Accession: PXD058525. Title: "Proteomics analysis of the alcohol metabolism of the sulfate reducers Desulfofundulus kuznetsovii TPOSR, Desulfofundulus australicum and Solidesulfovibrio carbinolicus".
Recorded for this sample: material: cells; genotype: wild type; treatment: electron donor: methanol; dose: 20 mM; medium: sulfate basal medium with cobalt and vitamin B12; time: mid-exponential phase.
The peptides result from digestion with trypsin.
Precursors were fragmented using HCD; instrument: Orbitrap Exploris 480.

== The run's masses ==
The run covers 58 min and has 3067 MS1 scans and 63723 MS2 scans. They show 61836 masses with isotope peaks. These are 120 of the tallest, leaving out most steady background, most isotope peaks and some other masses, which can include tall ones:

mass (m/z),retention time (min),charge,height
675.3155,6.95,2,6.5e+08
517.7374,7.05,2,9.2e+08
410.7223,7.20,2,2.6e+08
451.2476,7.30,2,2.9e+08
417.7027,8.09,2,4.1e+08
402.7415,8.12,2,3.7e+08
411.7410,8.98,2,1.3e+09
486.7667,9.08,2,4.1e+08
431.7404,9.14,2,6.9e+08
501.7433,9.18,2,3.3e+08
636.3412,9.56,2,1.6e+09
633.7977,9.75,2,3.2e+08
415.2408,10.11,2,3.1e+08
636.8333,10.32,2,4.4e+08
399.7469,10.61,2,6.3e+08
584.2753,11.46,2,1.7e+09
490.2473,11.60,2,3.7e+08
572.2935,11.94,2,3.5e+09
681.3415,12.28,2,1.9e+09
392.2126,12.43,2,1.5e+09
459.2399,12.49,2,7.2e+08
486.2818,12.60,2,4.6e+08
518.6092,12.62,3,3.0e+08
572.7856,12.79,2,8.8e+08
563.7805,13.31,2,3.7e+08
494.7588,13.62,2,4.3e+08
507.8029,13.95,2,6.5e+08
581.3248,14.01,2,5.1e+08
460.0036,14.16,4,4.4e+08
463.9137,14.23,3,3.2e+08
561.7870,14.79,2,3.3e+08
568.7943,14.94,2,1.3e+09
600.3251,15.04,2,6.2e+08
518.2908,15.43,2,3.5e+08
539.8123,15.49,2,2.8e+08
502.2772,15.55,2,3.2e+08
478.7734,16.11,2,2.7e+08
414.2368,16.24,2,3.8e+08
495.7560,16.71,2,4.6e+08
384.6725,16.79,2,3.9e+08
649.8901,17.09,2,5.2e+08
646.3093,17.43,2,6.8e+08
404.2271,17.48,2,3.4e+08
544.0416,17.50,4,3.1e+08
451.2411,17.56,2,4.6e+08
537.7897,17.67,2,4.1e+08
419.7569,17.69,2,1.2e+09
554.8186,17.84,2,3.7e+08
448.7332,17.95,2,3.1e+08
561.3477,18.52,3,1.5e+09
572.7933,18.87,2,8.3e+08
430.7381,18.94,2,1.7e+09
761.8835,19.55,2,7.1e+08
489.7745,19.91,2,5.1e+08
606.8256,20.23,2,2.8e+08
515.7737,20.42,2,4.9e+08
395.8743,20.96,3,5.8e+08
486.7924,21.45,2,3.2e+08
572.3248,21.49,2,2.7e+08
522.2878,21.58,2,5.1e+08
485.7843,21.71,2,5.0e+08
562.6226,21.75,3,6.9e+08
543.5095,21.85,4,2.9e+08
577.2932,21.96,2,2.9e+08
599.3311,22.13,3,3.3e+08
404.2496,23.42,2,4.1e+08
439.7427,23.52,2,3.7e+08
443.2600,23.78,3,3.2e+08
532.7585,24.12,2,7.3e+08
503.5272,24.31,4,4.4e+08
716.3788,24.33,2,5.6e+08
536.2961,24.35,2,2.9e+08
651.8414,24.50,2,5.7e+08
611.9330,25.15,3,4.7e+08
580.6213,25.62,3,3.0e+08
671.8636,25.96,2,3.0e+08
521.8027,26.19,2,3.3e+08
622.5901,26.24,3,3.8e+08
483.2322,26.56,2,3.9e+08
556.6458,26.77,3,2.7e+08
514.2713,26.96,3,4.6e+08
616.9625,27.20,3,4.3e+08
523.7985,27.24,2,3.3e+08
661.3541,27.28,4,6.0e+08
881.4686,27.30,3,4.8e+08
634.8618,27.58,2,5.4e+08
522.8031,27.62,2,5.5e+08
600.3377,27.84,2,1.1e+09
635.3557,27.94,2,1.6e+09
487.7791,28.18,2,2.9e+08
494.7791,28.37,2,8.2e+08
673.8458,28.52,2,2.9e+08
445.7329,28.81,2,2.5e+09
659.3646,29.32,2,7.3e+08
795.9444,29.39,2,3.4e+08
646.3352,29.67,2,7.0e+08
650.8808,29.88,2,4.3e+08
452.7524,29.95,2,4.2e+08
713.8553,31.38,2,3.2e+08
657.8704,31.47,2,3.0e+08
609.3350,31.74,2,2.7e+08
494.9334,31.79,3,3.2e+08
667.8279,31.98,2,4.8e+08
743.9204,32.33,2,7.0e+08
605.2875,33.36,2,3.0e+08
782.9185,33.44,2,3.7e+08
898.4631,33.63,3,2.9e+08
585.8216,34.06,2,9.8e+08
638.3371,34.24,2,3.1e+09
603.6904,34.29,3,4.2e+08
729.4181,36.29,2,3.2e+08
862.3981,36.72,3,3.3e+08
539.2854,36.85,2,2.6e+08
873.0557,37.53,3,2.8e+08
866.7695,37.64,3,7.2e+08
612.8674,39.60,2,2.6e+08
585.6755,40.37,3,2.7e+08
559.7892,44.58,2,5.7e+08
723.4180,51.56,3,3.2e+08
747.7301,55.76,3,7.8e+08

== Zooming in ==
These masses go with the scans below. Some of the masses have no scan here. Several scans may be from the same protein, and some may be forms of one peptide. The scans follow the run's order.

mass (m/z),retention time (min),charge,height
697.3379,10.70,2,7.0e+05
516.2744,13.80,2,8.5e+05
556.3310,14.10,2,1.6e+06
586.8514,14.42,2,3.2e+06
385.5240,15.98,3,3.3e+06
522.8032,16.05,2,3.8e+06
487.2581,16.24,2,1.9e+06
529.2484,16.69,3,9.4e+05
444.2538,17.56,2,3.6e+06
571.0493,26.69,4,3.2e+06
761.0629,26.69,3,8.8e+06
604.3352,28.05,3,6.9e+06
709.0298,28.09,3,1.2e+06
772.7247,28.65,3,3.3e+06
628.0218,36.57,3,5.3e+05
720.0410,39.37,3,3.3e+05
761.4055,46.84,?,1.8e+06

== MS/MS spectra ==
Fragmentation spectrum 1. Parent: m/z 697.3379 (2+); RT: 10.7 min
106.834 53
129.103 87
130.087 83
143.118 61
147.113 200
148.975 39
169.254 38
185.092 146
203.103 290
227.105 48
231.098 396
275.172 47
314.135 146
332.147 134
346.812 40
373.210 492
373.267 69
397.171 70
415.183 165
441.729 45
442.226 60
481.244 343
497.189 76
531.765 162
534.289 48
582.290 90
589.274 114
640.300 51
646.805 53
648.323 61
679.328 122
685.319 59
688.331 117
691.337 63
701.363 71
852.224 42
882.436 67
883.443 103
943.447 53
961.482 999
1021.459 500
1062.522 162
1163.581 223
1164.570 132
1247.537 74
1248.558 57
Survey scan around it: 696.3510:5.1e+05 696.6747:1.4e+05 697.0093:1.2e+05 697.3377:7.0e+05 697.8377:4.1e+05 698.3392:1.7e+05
Candidate: TETTPYGRDPEK
P(correct): 0.99
Source protein: 2-oxoglutarate ferredoxin oxidoreductase subunit beta (SAMN02745219_02101, A0A1M6HU90, Desulfofundulus thermosubterraneus)
Annotation: y8+ (961.482), b9+ (1021.459), y3+ (373.210), b2+ (231.098), y8++ (481.244), a2+ (203.103), y10+ (1163.581), y1+ (147.113), b4-H2O+ (415.183), y9++ (531.765), y9+ (1062.522), b3-H2O+ (314.135), b3+ (332.147), parent-H2O++ (688.331), int(PYGRD) (589.274), y10++ (582.290), y1-H2O+ (129.103), y1-NH3+ (130.087), b11+ (1247.537), y6+ (701.363), y11++ (646.805), y8-H2O+ (943.447), int(PE) (227.105)

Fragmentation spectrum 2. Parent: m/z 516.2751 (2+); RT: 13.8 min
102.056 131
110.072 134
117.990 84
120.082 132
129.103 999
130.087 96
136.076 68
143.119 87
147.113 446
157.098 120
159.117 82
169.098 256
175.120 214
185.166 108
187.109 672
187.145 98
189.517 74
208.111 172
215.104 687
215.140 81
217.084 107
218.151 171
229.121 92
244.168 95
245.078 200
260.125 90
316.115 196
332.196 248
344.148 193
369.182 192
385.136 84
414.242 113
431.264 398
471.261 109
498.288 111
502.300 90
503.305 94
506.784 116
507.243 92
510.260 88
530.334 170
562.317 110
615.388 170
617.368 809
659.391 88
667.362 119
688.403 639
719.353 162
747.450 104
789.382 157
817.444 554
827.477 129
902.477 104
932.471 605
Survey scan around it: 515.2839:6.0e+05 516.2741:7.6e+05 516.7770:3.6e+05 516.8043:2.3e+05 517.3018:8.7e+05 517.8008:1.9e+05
Candidate: VDEASVVNAK
P(correct): 0.99
Source protein: Efflux RND transporter periplasmic adaptor subunit (C3Y92_12865, A0A4P6I2K8, Solidesulfovibrio carbinolicus)
Annotation: y1-H2O+ (129.103), y6+ (617.368), b2+ (215.104), a2+ (187.109), y7+ (688.403), y9+ (932.471), y8+ (817.444), y1+ (147.113), y4+ (431.264), y3+ (332.196), int(DE) (245.078), int(DEA) (316.115), b3+ (344.148), y2+ (218.151), y5+ (530.334), imm. E (102.056), y4-NH3+ (414.242), int(DE-CO) (217.084), y1-NH3+ (130.087)

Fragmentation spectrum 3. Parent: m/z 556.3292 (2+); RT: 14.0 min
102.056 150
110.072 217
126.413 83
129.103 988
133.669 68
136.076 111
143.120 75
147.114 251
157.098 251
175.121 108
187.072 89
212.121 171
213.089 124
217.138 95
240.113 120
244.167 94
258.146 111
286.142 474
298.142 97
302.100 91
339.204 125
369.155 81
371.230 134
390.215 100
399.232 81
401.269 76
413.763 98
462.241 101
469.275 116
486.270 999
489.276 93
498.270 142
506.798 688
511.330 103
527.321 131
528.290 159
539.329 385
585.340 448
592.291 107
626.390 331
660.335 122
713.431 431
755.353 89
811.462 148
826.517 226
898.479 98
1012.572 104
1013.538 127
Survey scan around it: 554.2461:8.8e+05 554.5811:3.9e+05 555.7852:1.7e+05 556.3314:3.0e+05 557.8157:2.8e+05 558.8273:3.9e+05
Candidate: VGEIKVPGGQK
P(correct): 0.99
Source protein: 2-oxoglutarate ferredoxin oxidoreductase subunit beta (SAMN02745219_02101, A0A1M6HU90, Desulfofundulus thermosubterraneus)
Annotation: y5+ (486.270), a2+ (129.103), y10++ (506.798), b3+ (286.142), y6+ (585.340), y7+ (713.431), b6+ (626.390), y1+ (147.114), b2+ (157.098), y8+ (826.517), imm. E (102.056), a4+ (371.230), b5+ (527.321), y9-H2O++ (469.275), a3+ (258.146), y8++ (413.763), int(GE) (187.072), b4+ (399.232)

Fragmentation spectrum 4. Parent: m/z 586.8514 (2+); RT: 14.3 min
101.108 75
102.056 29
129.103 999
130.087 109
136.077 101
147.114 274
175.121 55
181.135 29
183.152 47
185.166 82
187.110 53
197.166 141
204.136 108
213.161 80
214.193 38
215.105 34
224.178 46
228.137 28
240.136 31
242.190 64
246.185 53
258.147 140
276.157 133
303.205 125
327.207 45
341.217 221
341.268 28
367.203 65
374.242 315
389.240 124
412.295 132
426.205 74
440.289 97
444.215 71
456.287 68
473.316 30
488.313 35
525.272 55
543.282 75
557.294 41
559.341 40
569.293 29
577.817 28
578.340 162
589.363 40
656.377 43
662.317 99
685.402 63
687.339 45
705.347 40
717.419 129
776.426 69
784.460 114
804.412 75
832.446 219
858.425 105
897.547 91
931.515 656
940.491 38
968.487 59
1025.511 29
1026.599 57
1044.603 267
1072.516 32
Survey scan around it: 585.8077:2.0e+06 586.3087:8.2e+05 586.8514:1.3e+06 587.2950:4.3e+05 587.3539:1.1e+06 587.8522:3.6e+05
Candidate: KIVDQTVIEK
P(correct): 0.99
Source protein: Efflux RND transporter periplasmic adaptor subunit (C3Y92_12865, A0A4P6I2K8, Solidesulfovibrio carbinolicus)
Annotation: y1-H2O+ (129.103), y8+ (931.515), y1+ (147.114), y9+ (1044.603), y7+ (832.446), parent-NH3++ (578.340), y2-H2O+ (258.147), y2+ (276.157), y6+ (717.419), y3+ (389.240), b7+ (784.460), y1-NH3+ (130.087), b8+ (897.547), int(IV-CO) (185.166), int(IV) (213.161), a1+ (101.108), int(VDQT) (444.215), b4+ (456.287), b2+ (242.190), b6+ (685.402), b9+ (1026.599), int(VD-CO) (187.110), b2-H2O+ (224.178), y5+ (589.363), a2+ (214.193), y4+ (488.313), int(VD) (215.105), imm. E (102.056)

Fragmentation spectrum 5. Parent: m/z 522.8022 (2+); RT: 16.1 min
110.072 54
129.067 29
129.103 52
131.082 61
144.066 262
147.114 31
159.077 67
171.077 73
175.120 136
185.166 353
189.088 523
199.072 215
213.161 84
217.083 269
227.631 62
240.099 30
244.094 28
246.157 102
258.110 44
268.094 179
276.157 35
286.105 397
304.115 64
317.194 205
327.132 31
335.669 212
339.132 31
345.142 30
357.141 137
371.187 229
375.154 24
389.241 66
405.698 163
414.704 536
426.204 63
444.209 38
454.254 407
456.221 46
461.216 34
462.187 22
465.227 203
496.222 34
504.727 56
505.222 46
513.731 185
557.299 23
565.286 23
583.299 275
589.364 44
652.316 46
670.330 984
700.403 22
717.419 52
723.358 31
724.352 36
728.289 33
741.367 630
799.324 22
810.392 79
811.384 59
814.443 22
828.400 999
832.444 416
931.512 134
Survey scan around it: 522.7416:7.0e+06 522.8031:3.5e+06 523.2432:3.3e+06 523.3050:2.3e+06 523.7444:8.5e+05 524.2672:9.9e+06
Compared with scan 4, the neutral mass is about 128.10 Da lighter. Shared peaks include scan 4's y1+, y2+, y3+, y5+, y6+, y7+ and y8+. Shifted by that mass: that scan's b6+ to 557.299 (b5+ here).
Candidate: IVDQTVIEK
P(correct): 0.90
Source protein: Efflux RND transporter periplasmic adaptor subunit (C3Y92_12865, A0A4P6I2K8, Solidesulfovibrio carbinolicus)
Annotation: y7+ (832.444), a2+ (185.166), y8+ (931.512), b2+ (213.161), y3+ (389.241), y1-H2O+ (129.103), y6+ (717.419), y5+ (589.364), y2+ (276.157), y1+ (147.114), b5+ (557.299), y7-H2O+ (814.443)

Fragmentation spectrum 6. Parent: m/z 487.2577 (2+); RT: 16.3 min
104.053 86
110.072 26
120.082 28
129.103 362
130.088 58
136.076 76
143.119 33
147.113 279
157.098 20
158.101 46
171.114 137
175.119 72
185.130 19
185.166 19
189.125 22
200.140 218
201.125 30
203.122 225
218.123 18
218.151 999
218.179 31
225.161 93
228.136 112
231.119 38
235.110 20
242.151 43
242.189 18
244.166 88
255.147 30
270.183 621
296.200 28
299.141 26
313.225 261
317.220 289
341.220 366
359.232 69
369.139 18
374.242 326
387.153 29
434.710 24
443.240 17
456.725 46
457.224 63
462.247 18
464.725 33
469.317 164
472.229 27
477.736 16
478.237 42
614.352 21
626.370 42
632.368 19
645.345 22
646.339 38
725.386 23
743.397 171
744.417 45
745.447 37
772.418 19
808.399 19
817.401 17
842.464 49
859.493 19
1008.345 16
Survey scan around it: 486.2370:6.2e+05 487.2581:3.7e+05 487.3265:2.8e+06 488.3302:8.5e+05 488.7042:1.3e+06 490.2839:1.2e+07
Candidate: MVEQELPK
P(correct): 0.98
Source protein: 2-oxoglutarate ferredoxin oxidoreductase subunit beta (SAMN02745219_02101, A0A1M6HU90, Desulfofundulus thermosubterraneus)
Annotation: y1-H2O+ (129.103), y1+ (147.113), a2+ (203.122), y6+ (743.397), y2+ (244.166), imm. M (104.053), y1-NH3+ (130.088), y7+ (842.464), b2+ (231.119), y6-H2O+ (725.386), y5+ (614.352)

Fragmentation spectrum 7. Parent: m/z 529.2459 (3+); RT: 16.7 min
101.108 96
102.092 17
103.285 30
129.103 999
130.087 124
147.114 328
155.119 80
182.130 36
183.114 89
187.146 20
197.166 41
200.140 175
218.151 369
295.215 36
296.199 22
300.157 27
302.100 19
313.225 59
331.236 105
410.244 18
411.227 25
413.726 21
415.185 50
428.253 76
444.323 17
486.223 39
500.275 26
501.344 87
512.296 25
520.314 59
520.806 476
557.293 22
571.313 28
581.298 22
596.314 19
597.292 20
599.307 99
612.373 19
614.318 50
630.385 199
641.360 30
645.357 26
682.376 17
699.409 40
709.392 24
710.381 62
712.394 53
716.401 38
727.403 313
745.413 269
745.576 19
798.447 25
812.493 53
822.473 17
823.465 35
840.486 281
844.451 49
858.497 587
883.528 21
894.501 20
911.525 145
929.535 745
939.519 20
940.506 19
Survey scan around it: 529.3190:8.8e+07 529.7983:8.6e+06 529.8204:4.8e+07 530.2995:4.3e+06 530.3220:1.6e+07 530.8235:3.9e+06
Candidate: unknown
Some peaks fit a peptide that may have been co-isolated: KALDEGLIAK, charge 2, m/z 529.32; its peaks: y1+ (147.114), b2+ (200.140), y2+ (218.151), b3+ (313.225), y3+ (331.236), b4+ (428.253), b5+ (557.293), b6+ (614.318), y6+ (630.385), b7+ (727.403), y7+ (745.413), b8+ (840.486), y8+ (858.497), b9+ (911.525), y9+ (929.535)

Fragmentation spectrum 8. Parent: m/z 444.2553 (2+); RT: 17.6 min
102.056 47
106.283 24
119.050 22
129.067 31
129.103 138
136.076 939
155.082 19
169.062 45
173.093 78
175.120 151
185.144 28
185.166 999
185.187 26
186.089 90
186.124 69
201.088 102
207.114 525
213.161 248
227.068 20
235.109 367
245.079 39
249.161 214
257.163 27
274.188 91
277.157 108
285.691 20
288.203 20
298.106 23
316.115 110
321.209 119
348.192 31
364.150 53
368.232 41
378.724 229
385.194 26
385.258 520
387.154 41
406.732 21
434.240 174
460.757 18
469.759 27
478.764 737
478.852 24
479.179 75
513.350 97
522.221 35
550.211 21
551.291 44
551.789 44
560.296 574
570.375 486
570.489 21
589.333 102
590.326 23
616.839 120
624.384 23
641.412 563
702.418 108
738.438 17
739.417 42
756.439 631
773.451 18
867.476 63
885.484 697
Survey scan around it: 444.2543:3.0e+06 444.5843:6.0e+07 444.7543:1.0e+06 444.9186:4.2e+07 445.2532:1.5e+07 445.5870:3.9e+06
Candidate: GQLTVDVR
P(correct): 0.90
Source protein: Efflux RND transporter periplasmic adaptor subunit (C3Y92_12865, A0A4P6I2K8, Solidesulfovibrio carbinolicus)
Annotation: y1+ (175.120), y6+ (702.418), y5+ (589.333), y2+ (274.188), b2+ (186.089), b2-NH3+ (169.062), y2-NH3+ (257.163), y7-H2O++ (406.732)
Another precursor seems to contribute: VLYAEDAGKPLR, charge 3, m/z 444.58; its peaks: b2+ (213.161), y2+ (288.203), y3+ (385.258), y4+ (513.350), y5+ (570.375), y6+ (641.412), y7+ (756.439), y8+ (885.484)

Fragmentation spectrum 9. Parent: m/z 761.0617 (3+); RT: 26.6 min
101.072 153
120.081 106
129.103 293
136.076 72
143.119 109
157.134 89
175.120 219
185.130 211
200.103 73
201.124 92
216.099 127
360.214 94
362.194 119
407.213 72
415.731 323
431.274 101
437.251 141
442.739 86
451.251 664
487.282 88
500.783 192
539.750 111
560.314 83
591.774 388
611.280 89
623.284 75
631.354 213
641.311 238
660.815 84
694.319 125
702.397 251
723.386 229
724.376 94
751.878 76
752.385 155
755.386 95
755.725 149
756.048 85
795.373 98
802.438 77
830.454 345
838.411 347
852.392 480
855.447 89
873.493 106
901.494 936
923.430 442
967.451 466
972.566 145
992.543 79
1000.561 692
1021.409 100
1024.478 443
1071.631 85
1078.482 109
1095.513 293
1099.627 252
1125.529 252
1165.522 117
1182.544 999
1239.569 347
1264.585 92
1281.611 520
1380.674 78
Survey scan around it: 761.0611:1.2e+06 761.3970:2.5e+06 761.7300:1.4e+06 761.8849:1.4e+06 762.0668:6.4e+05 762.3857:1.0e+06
Candidate: FRDLVAQAVVSQEDYEQKR
P(correct): 0.99
Source protein: Efflux RND transporter periplasmic adaptor subunit (C3Y92_12865, A0A4P6I2K8, Solidesulfovibrio carbinolicus)
Annotation: y9+ (1182.544), b8+ (901.494), b9+ (1000.561), b8++ (451.251), y10+ (1281.611), y7+ (967.451), y9++ (591.774), y6+ (838.411), b7+ (830.454), b7++ (415.731), y8+ (1095.513), b10+ (1099.627), b6+ (702.397), y10++ (641.311), y5+ (723.386), y1+ (175.120), b5+ (631.354), b9++ (500.783), imm. Q (101.072), parent-NH3+++ isotope (755.725), a9+ (972.566), int(SQ) (216.099), y5++ (362.194), y9-NH3+ (1165.522), y8-NH3++ (539.750), y8-NH3+ (1078.482), a8+ (873.493), imm. F (120.081), y3+ (431.274), parent-NH3+++ (755.386), y10-NH3+ (1264.585), b8-NH3++ (442.739), a10+ (1071.631), y4+ (560.314), y11+ (1380.674), int(AQ) (200.103), imm. Y (136.076), b7-NH3++ (407.213)

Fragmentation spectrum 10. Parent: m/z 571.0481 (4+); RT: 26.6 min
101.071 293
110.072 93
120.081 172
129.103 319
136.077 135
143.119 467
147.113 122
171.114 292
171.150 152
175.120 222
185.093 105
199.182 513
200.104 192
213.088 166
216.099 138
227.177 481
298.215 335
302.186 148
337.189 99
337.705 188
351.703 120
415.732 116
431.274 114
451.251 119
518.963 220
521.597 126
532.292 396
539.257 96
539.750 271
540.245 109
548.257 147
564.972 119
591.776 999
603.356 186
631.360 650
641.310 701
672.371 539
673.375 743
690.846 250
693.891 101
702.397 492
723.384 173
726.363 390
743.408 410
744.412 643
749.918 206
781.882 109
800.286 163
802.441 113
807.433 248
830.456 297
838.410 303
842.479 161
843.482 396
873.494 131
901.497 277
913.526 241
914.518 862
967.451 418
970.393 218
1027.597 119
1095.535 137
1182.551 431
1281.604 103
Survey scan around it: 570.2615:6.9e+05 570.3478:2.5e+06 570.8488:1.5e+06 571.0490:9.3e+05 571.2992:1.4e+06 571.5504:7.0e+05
Same neutral mass as scan 9, at another charge and at about the same time. Recurring here: that scan's y3+, y5+, y6+, y7+, y9+, y9++, y10+ and y10++.
Candidate: FRDLVAQAVVSQEDYEQKR
P(correct): 0.99
Source protein: Efflux RND transporter periplasmic adaptor subunit (C3Y92_12865, A0A4P6I2K8, Solidesulfovibrio carbinolicus)
Annotation: y9++ (591.776), y10++ (641.310), b5+ (631.360), b6+ (702.397), int(VA-CO) (143.119), y9+ (1182.551), y7+ (967.451), b4+ (532.292), y12++ (726.363), y6+ (838.410), b7+ (830.456), imm. Q (101.071), int(VA) (171.114), b8+ (901.497), y8-NH3++ (539.750), y11++ (690.846), y1+ (175.120), int(AQ) (200.104), y5+ (723.384), imm. F (120.081), y8++ (548.257), int(SQ) (216.099), imm. Y (136.077), a8+ (873.494), b6++ (351.703), b8++ (451.251), b7++ (415.732), y3+ (431.274), y13-NH3++ (781.882), y10+ (1281.604), y8-H2O++ (539.257)
Another precursor seems to contribute: LLAVAPEGLTR, charge 2, m/z 570.35; its peaks: b2+ (227.177), b3+ (298.215), y6+ (672.371), y7+ (743.408), y8+ (842.479)

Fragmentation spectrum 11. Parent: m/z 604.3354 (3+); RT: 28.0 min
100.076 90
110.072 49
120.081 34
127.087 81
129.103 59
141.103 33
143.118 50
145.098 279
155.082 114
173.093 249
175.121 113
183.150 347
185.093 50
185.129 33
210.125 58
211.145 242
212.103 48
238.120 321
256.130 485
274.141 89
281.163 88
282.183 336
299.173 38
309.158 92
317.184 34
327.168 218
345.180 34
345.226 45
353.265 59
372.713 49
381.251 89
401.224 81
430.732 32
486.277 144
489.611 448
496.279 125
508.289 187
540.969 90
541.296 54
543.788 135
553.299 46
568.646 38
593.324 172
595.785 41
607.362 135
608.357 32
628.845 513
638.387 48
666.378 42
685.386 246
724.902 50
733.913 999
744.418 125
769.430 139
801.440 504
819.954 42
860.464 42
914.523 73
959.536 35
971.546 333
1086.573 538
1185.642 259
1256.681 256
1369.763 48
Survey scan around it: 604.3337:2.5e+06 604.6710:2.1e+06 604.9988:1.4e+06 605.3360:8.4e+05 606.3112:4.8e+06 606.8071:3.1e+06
Candidate: ATTAPLAVDGIGHVYAVR
P(correct): 0.99
Source protein: Efflux RND transporter periplasmic adaptor subunit (C3Y92_12865, A0A4P6I2K8, Solidesulfovibrio carbinolicus)
Annotation: y14++ (733.913), y10+ (1086.573), y12++ (628.845), y7+ (801.440), b3-H2O+ (256.130), int(PL-CO) (183.150), int(APL) (282.183), y9+ (971.546), a2+ (145.098), y11+ (1185.642), y12+ (1256.681), b2+ (173.093), y13++ (685.386), int(PL) (211.145), b4-H2O+ (327.168), y4+ (508.289), y11++ (593.324), y9++ (486.277), y15++ (769.430), y5+ (607.362), y10++ (543.788), int(PLAVD) (496.279), y6+ (744.418), b2-H2O+ (155.082), y1+ (175.121), b3+ (274.141), int(PLAV) (381.251), y7++ (401.224), y8+ (914.523), y14-H2O++ (724.902), imm. H (110.072), y6++ (372.713), y13+ (1369.763), int(PLAVDG) (553.299), y3+ (345.226), y16++ (819.954), a4+ (317.184), b4+ (345.180), int(LA) (185.129)

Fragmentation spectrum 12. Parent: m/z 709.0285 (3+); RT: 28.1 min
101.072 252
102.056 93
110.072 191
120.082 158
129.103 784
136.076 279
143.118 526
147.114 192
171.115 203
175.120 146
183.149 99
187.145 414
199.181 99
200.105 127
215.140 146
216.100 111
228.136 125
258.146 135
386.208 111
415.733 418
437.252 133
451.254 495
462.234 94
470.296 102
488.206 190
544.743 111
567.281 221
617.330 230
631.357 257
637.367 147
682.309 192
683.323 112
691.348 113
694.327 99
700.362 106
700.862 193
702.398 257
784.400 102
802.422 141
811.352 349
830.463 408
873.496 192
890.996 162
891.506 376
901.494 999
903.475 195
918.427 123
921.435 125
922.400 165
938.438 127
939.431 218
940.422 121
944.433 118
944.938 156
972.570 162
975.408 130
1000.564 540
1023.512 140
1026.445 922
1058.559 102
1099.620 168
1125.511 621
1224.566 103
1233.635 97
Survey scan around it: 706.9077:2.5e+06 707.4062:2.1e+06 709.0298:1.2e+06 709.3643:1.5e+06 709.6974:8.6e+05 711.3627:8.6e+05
Relative to scan 9, the neutral mass is about 156.10 Da lighter. The peaks in common include scan 9's b5+, b6+, b7+, b7++, b8+, b8++ and b9+. Shifted by that mass: scan 9's y5+ to 567.281 (y4+ here), y6+ to 682.309 (y5+ here), y7+ to 811.352 (y6+ here), y9+ to 1026.445 (y8+ here), y10+ to 1125.511 (y9+ here).
Candidate: FRDLVAQAVVSQEDYEQK
P(correct): 0.99
Source protein: Efflux RND transporter periplasmic adaptor subunit (C3Y92_12865, A0A4P6I2K8, Solidesulfovibrio carbinolicus)
Annotation: b8+ (901.494), y8+ (1026.445), y1-H2O+ (129.103), y9+ (1125.511), b9+ (1000.564), int(VA-CO) (143.118), b8++ (451.254), b7++ (415.733), b7+ (830.463), y6+ (811.352), imm. Y (136.076), b6+ (702.398), b5+ (631.357), imm. Q (101.072), y4+ (567.281), int(VA) (171.115), y1+ (147.114), y5+ (682.309), a8+ (873.496), a9+ (972.570), imm. F (120.082), y2-NH3+ (258.146), int(AQ) (200.105), y3-H2O+ (386.208), int(SQ) (216.100), imm. E (102.056)

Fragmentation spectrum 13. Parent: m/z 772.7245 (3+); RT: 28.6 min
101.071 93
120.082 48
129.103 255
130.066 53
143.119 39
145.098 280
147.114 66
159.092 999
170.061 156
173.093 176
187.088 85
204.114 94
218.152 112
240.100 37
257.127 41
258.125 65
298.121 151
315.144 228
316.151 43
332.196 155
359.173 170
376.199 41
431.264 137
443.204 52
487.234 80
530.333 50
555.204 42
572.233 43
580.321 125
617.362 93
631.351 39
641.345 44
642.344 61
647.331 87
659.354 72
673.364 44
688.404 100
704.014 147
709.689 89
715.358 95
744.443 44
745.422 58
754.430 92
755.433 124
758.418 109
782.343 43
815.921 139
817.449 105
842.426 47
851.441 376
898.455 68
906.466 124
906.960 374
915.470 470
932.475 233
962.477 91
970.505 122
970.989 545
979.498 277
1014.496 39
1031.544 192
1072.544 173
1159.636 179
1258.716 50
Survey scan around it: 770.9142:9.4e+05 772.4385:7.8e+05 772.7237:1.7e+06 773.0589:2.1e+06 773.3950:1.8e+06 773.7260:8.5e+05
Against scan 2, the neutral mass is about 1284.62 Da heavier. Shared peaks include scan 2's y2+, y3+, y4+, y5+, y6+, y7+, y8+ and y9+.
Candidate: TAWQQADEQVKVDEASVVNAK
P(correct): 0.99
Source protein: Efflux RND transporter periplasmic adaptor subunit (C3Y92_12865, A0A4P6I2K8, Solidesulfovibrio carbinolicus)
Annotation: imm. W (159.092), y18-NH3++ (970.989), y17++ (915.470), y16++ (851.441), y17-NH3++ (906.960), a2+ (145.098), y18++ (979.498), y1-H2O+ (129.103), y9+ (932.475), y10+ (1031.544), y11+ (1159.636), b2+ (173.093), y19++ (1072.544), b3+ (359.173), y3+ (332.196), y15++ (815.921), y4+ (431.264), y11++ (580.321), y17-H2O++ (906.466), y18-H2O++ (970.505), y2+ (218.152), y14++ (758.418), y8+ (817.449), y7+ (688.404), y6+ (617.362), imm. Q (101.071), b4+ (487.234), y1+ (147.114), int(AW) (258.125), int(WQQ) (443.204), y12+ (1258.716), y5+ (530.333), y16-H2O++ (842.426), int(QQ) (257.127)

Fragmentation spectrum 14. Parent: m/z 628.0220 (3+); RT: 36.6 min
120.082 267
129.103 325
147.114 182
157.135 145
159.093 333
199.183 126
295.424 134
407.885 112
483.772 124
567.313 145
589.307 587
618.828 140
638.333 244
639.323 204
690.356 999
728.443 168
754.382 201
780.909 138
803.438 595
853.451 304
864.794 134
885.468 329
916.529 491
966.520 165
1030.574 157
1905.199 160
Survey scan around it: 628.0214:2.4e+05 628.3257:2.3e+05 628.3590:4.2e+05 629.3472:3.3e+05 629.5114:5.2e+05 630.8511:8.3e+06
Candidate: ATNPEIQVILLTGQAGTR
P(correct): 0.90
Source protein: Response regulator (C3Y92_02645, A0A4P6HHF5, Solidesulfovibrio carbinolicus)
Annotation: y7+ (690.356), y8+ (803.438), y6+ (589.307), y9+ (916.529), b8+ (853.451), b7+ (754.382), b9+ (966.520), int(PEIQV) (567.313)

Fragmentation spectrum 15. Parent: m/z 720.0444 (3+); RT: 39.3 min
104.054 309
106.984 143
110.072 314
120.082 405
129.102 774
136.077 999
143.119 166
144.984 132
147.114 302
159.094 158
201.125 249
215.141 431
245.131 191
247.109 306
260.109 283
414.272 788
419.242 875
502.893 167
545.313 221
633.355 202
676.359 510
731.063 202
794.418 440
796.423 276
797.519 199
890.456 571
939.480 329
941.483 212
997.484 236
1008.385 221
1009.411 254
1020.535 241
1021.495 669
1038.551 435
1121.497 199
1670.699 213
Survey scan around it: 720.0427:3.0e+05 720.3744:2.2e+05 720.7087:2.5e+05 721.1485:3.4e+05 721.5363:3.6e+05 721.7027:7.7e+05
Candidate: EIAADKPDVVVMDVMMPGLK
P(correct): 0.90
Source protein: Response regulator (C3Y92_02645, A0A4P6HHF5, Solidesulfovibrio carbinolicus)
Annotation: y4+ (414.272), y1-H2O+ (129.102), y9+ (1021.495), y8+ (890.456), y6+ (676.359), b10+ (1038.551), a2+ (215.141), b9+ (939.480), imm. M (104.054), y1+ (147.114), b10-H2O+ (1020.535), b19-H2O++ (997.484), y5+ (545.313)

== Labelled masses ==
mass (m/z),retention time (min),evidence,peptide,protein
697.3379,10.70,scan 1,TETTPYGRDPEK,2-oxoglutarate ferredoxin oxidoreductase subunit beta (A0A1M6HU90)
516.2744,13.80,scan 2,VDEASVVNAK,Efflux RND transporter periplasmic adaptor subunit (A0A4P6I2K8)
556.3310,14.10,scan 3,VGEIKVPGGQK,2-oxoglutarate ferredoxin oxidoreductase subunit beta (A0A1M6HU90)
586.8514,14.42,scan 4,KIVDQTVIEK,Efflux RND transporter periplasmic adaptor subunit (A0A4P6I2K8)
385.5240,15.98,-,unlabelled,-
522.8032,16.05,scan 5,IVDQTVIEK,Efflux RND transporter periplasmic adaptor subunit (A0A4P6I2K8)
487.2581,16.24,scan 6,MVEQELPK,2-oxoglutarate ferredoxin oxidoreductase subunit beta (A0A1M6HU90)
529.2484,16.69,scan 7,unlabelled,-
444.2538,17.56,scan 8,GQLTVDVR,Efflux RND transporter periplasmic adaptor subunit (A0A4P6I2K8)
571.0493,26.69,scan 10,FRDLVAQAVVSQEDYEQKR,Efflux RND transporter periplasmic adaptor subunit (A0A4P6I2K8)
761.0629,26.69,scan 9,FRDLVAQAVVSQEDYEQKR,Efflux RND transporter periplasmic adaptor subunit (A0A4P6I2K8)
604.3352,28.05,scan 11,ATTAPLAVDGIGHVYAVR,Efflux RND transporter periplasmic adaptor subunit (A0A4P6I2K8)
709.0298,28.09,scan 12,FRDLVAQAVVSQEDYEQK,Efflux RND transporter periplasmic adaptor subunit (A0A4P6I2K8)
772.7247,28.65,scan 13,TAWQQADEQVKVDEASVVNAK,Efflux RND transporter periplasmic adaptor subunit (A0A4P6I2K8)
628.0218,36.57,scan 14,ATNPEIQVILLTGQAGTR,Response regulator (A0A4P6HHF5)
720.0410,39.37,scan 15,EIAADKPDVVVMDVMMPGLK,Response regulator (A0A4P6HHF5)
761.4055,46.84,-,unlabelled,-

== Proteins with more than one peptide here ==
- Scans 1, 3 and 6: 3 peptides of 2-oxoglutarate ferredoxin oxidoreductase subunit beta (SAMN02745219_02101, A0A1M6HU90, Desulfofundulus thermosubterraneus). These scans cover residues 144-155, 227-234 and 238-248 of its 254 residues.
- Scans 2, 4, 5, 8, 9, 10, 11, 12 and 13: 8 peptides of Efflux RND transporter periplasmic adaptor subunit (C3Y92_12865, A0A4P6I2K8, Solidesulfovibrio carbinolicus). These scans cover residues 53-70, 135-174, 238-245 and 339-348 of its 402 residues.
- Scans 14 and 15: 2 peptides of Response regulator (C3Y92_02645, A0A4P6HHF5, Solidesulfovibrio carbinolicus). These scans cover residues 44-63 and 73-90 of its 127 residues.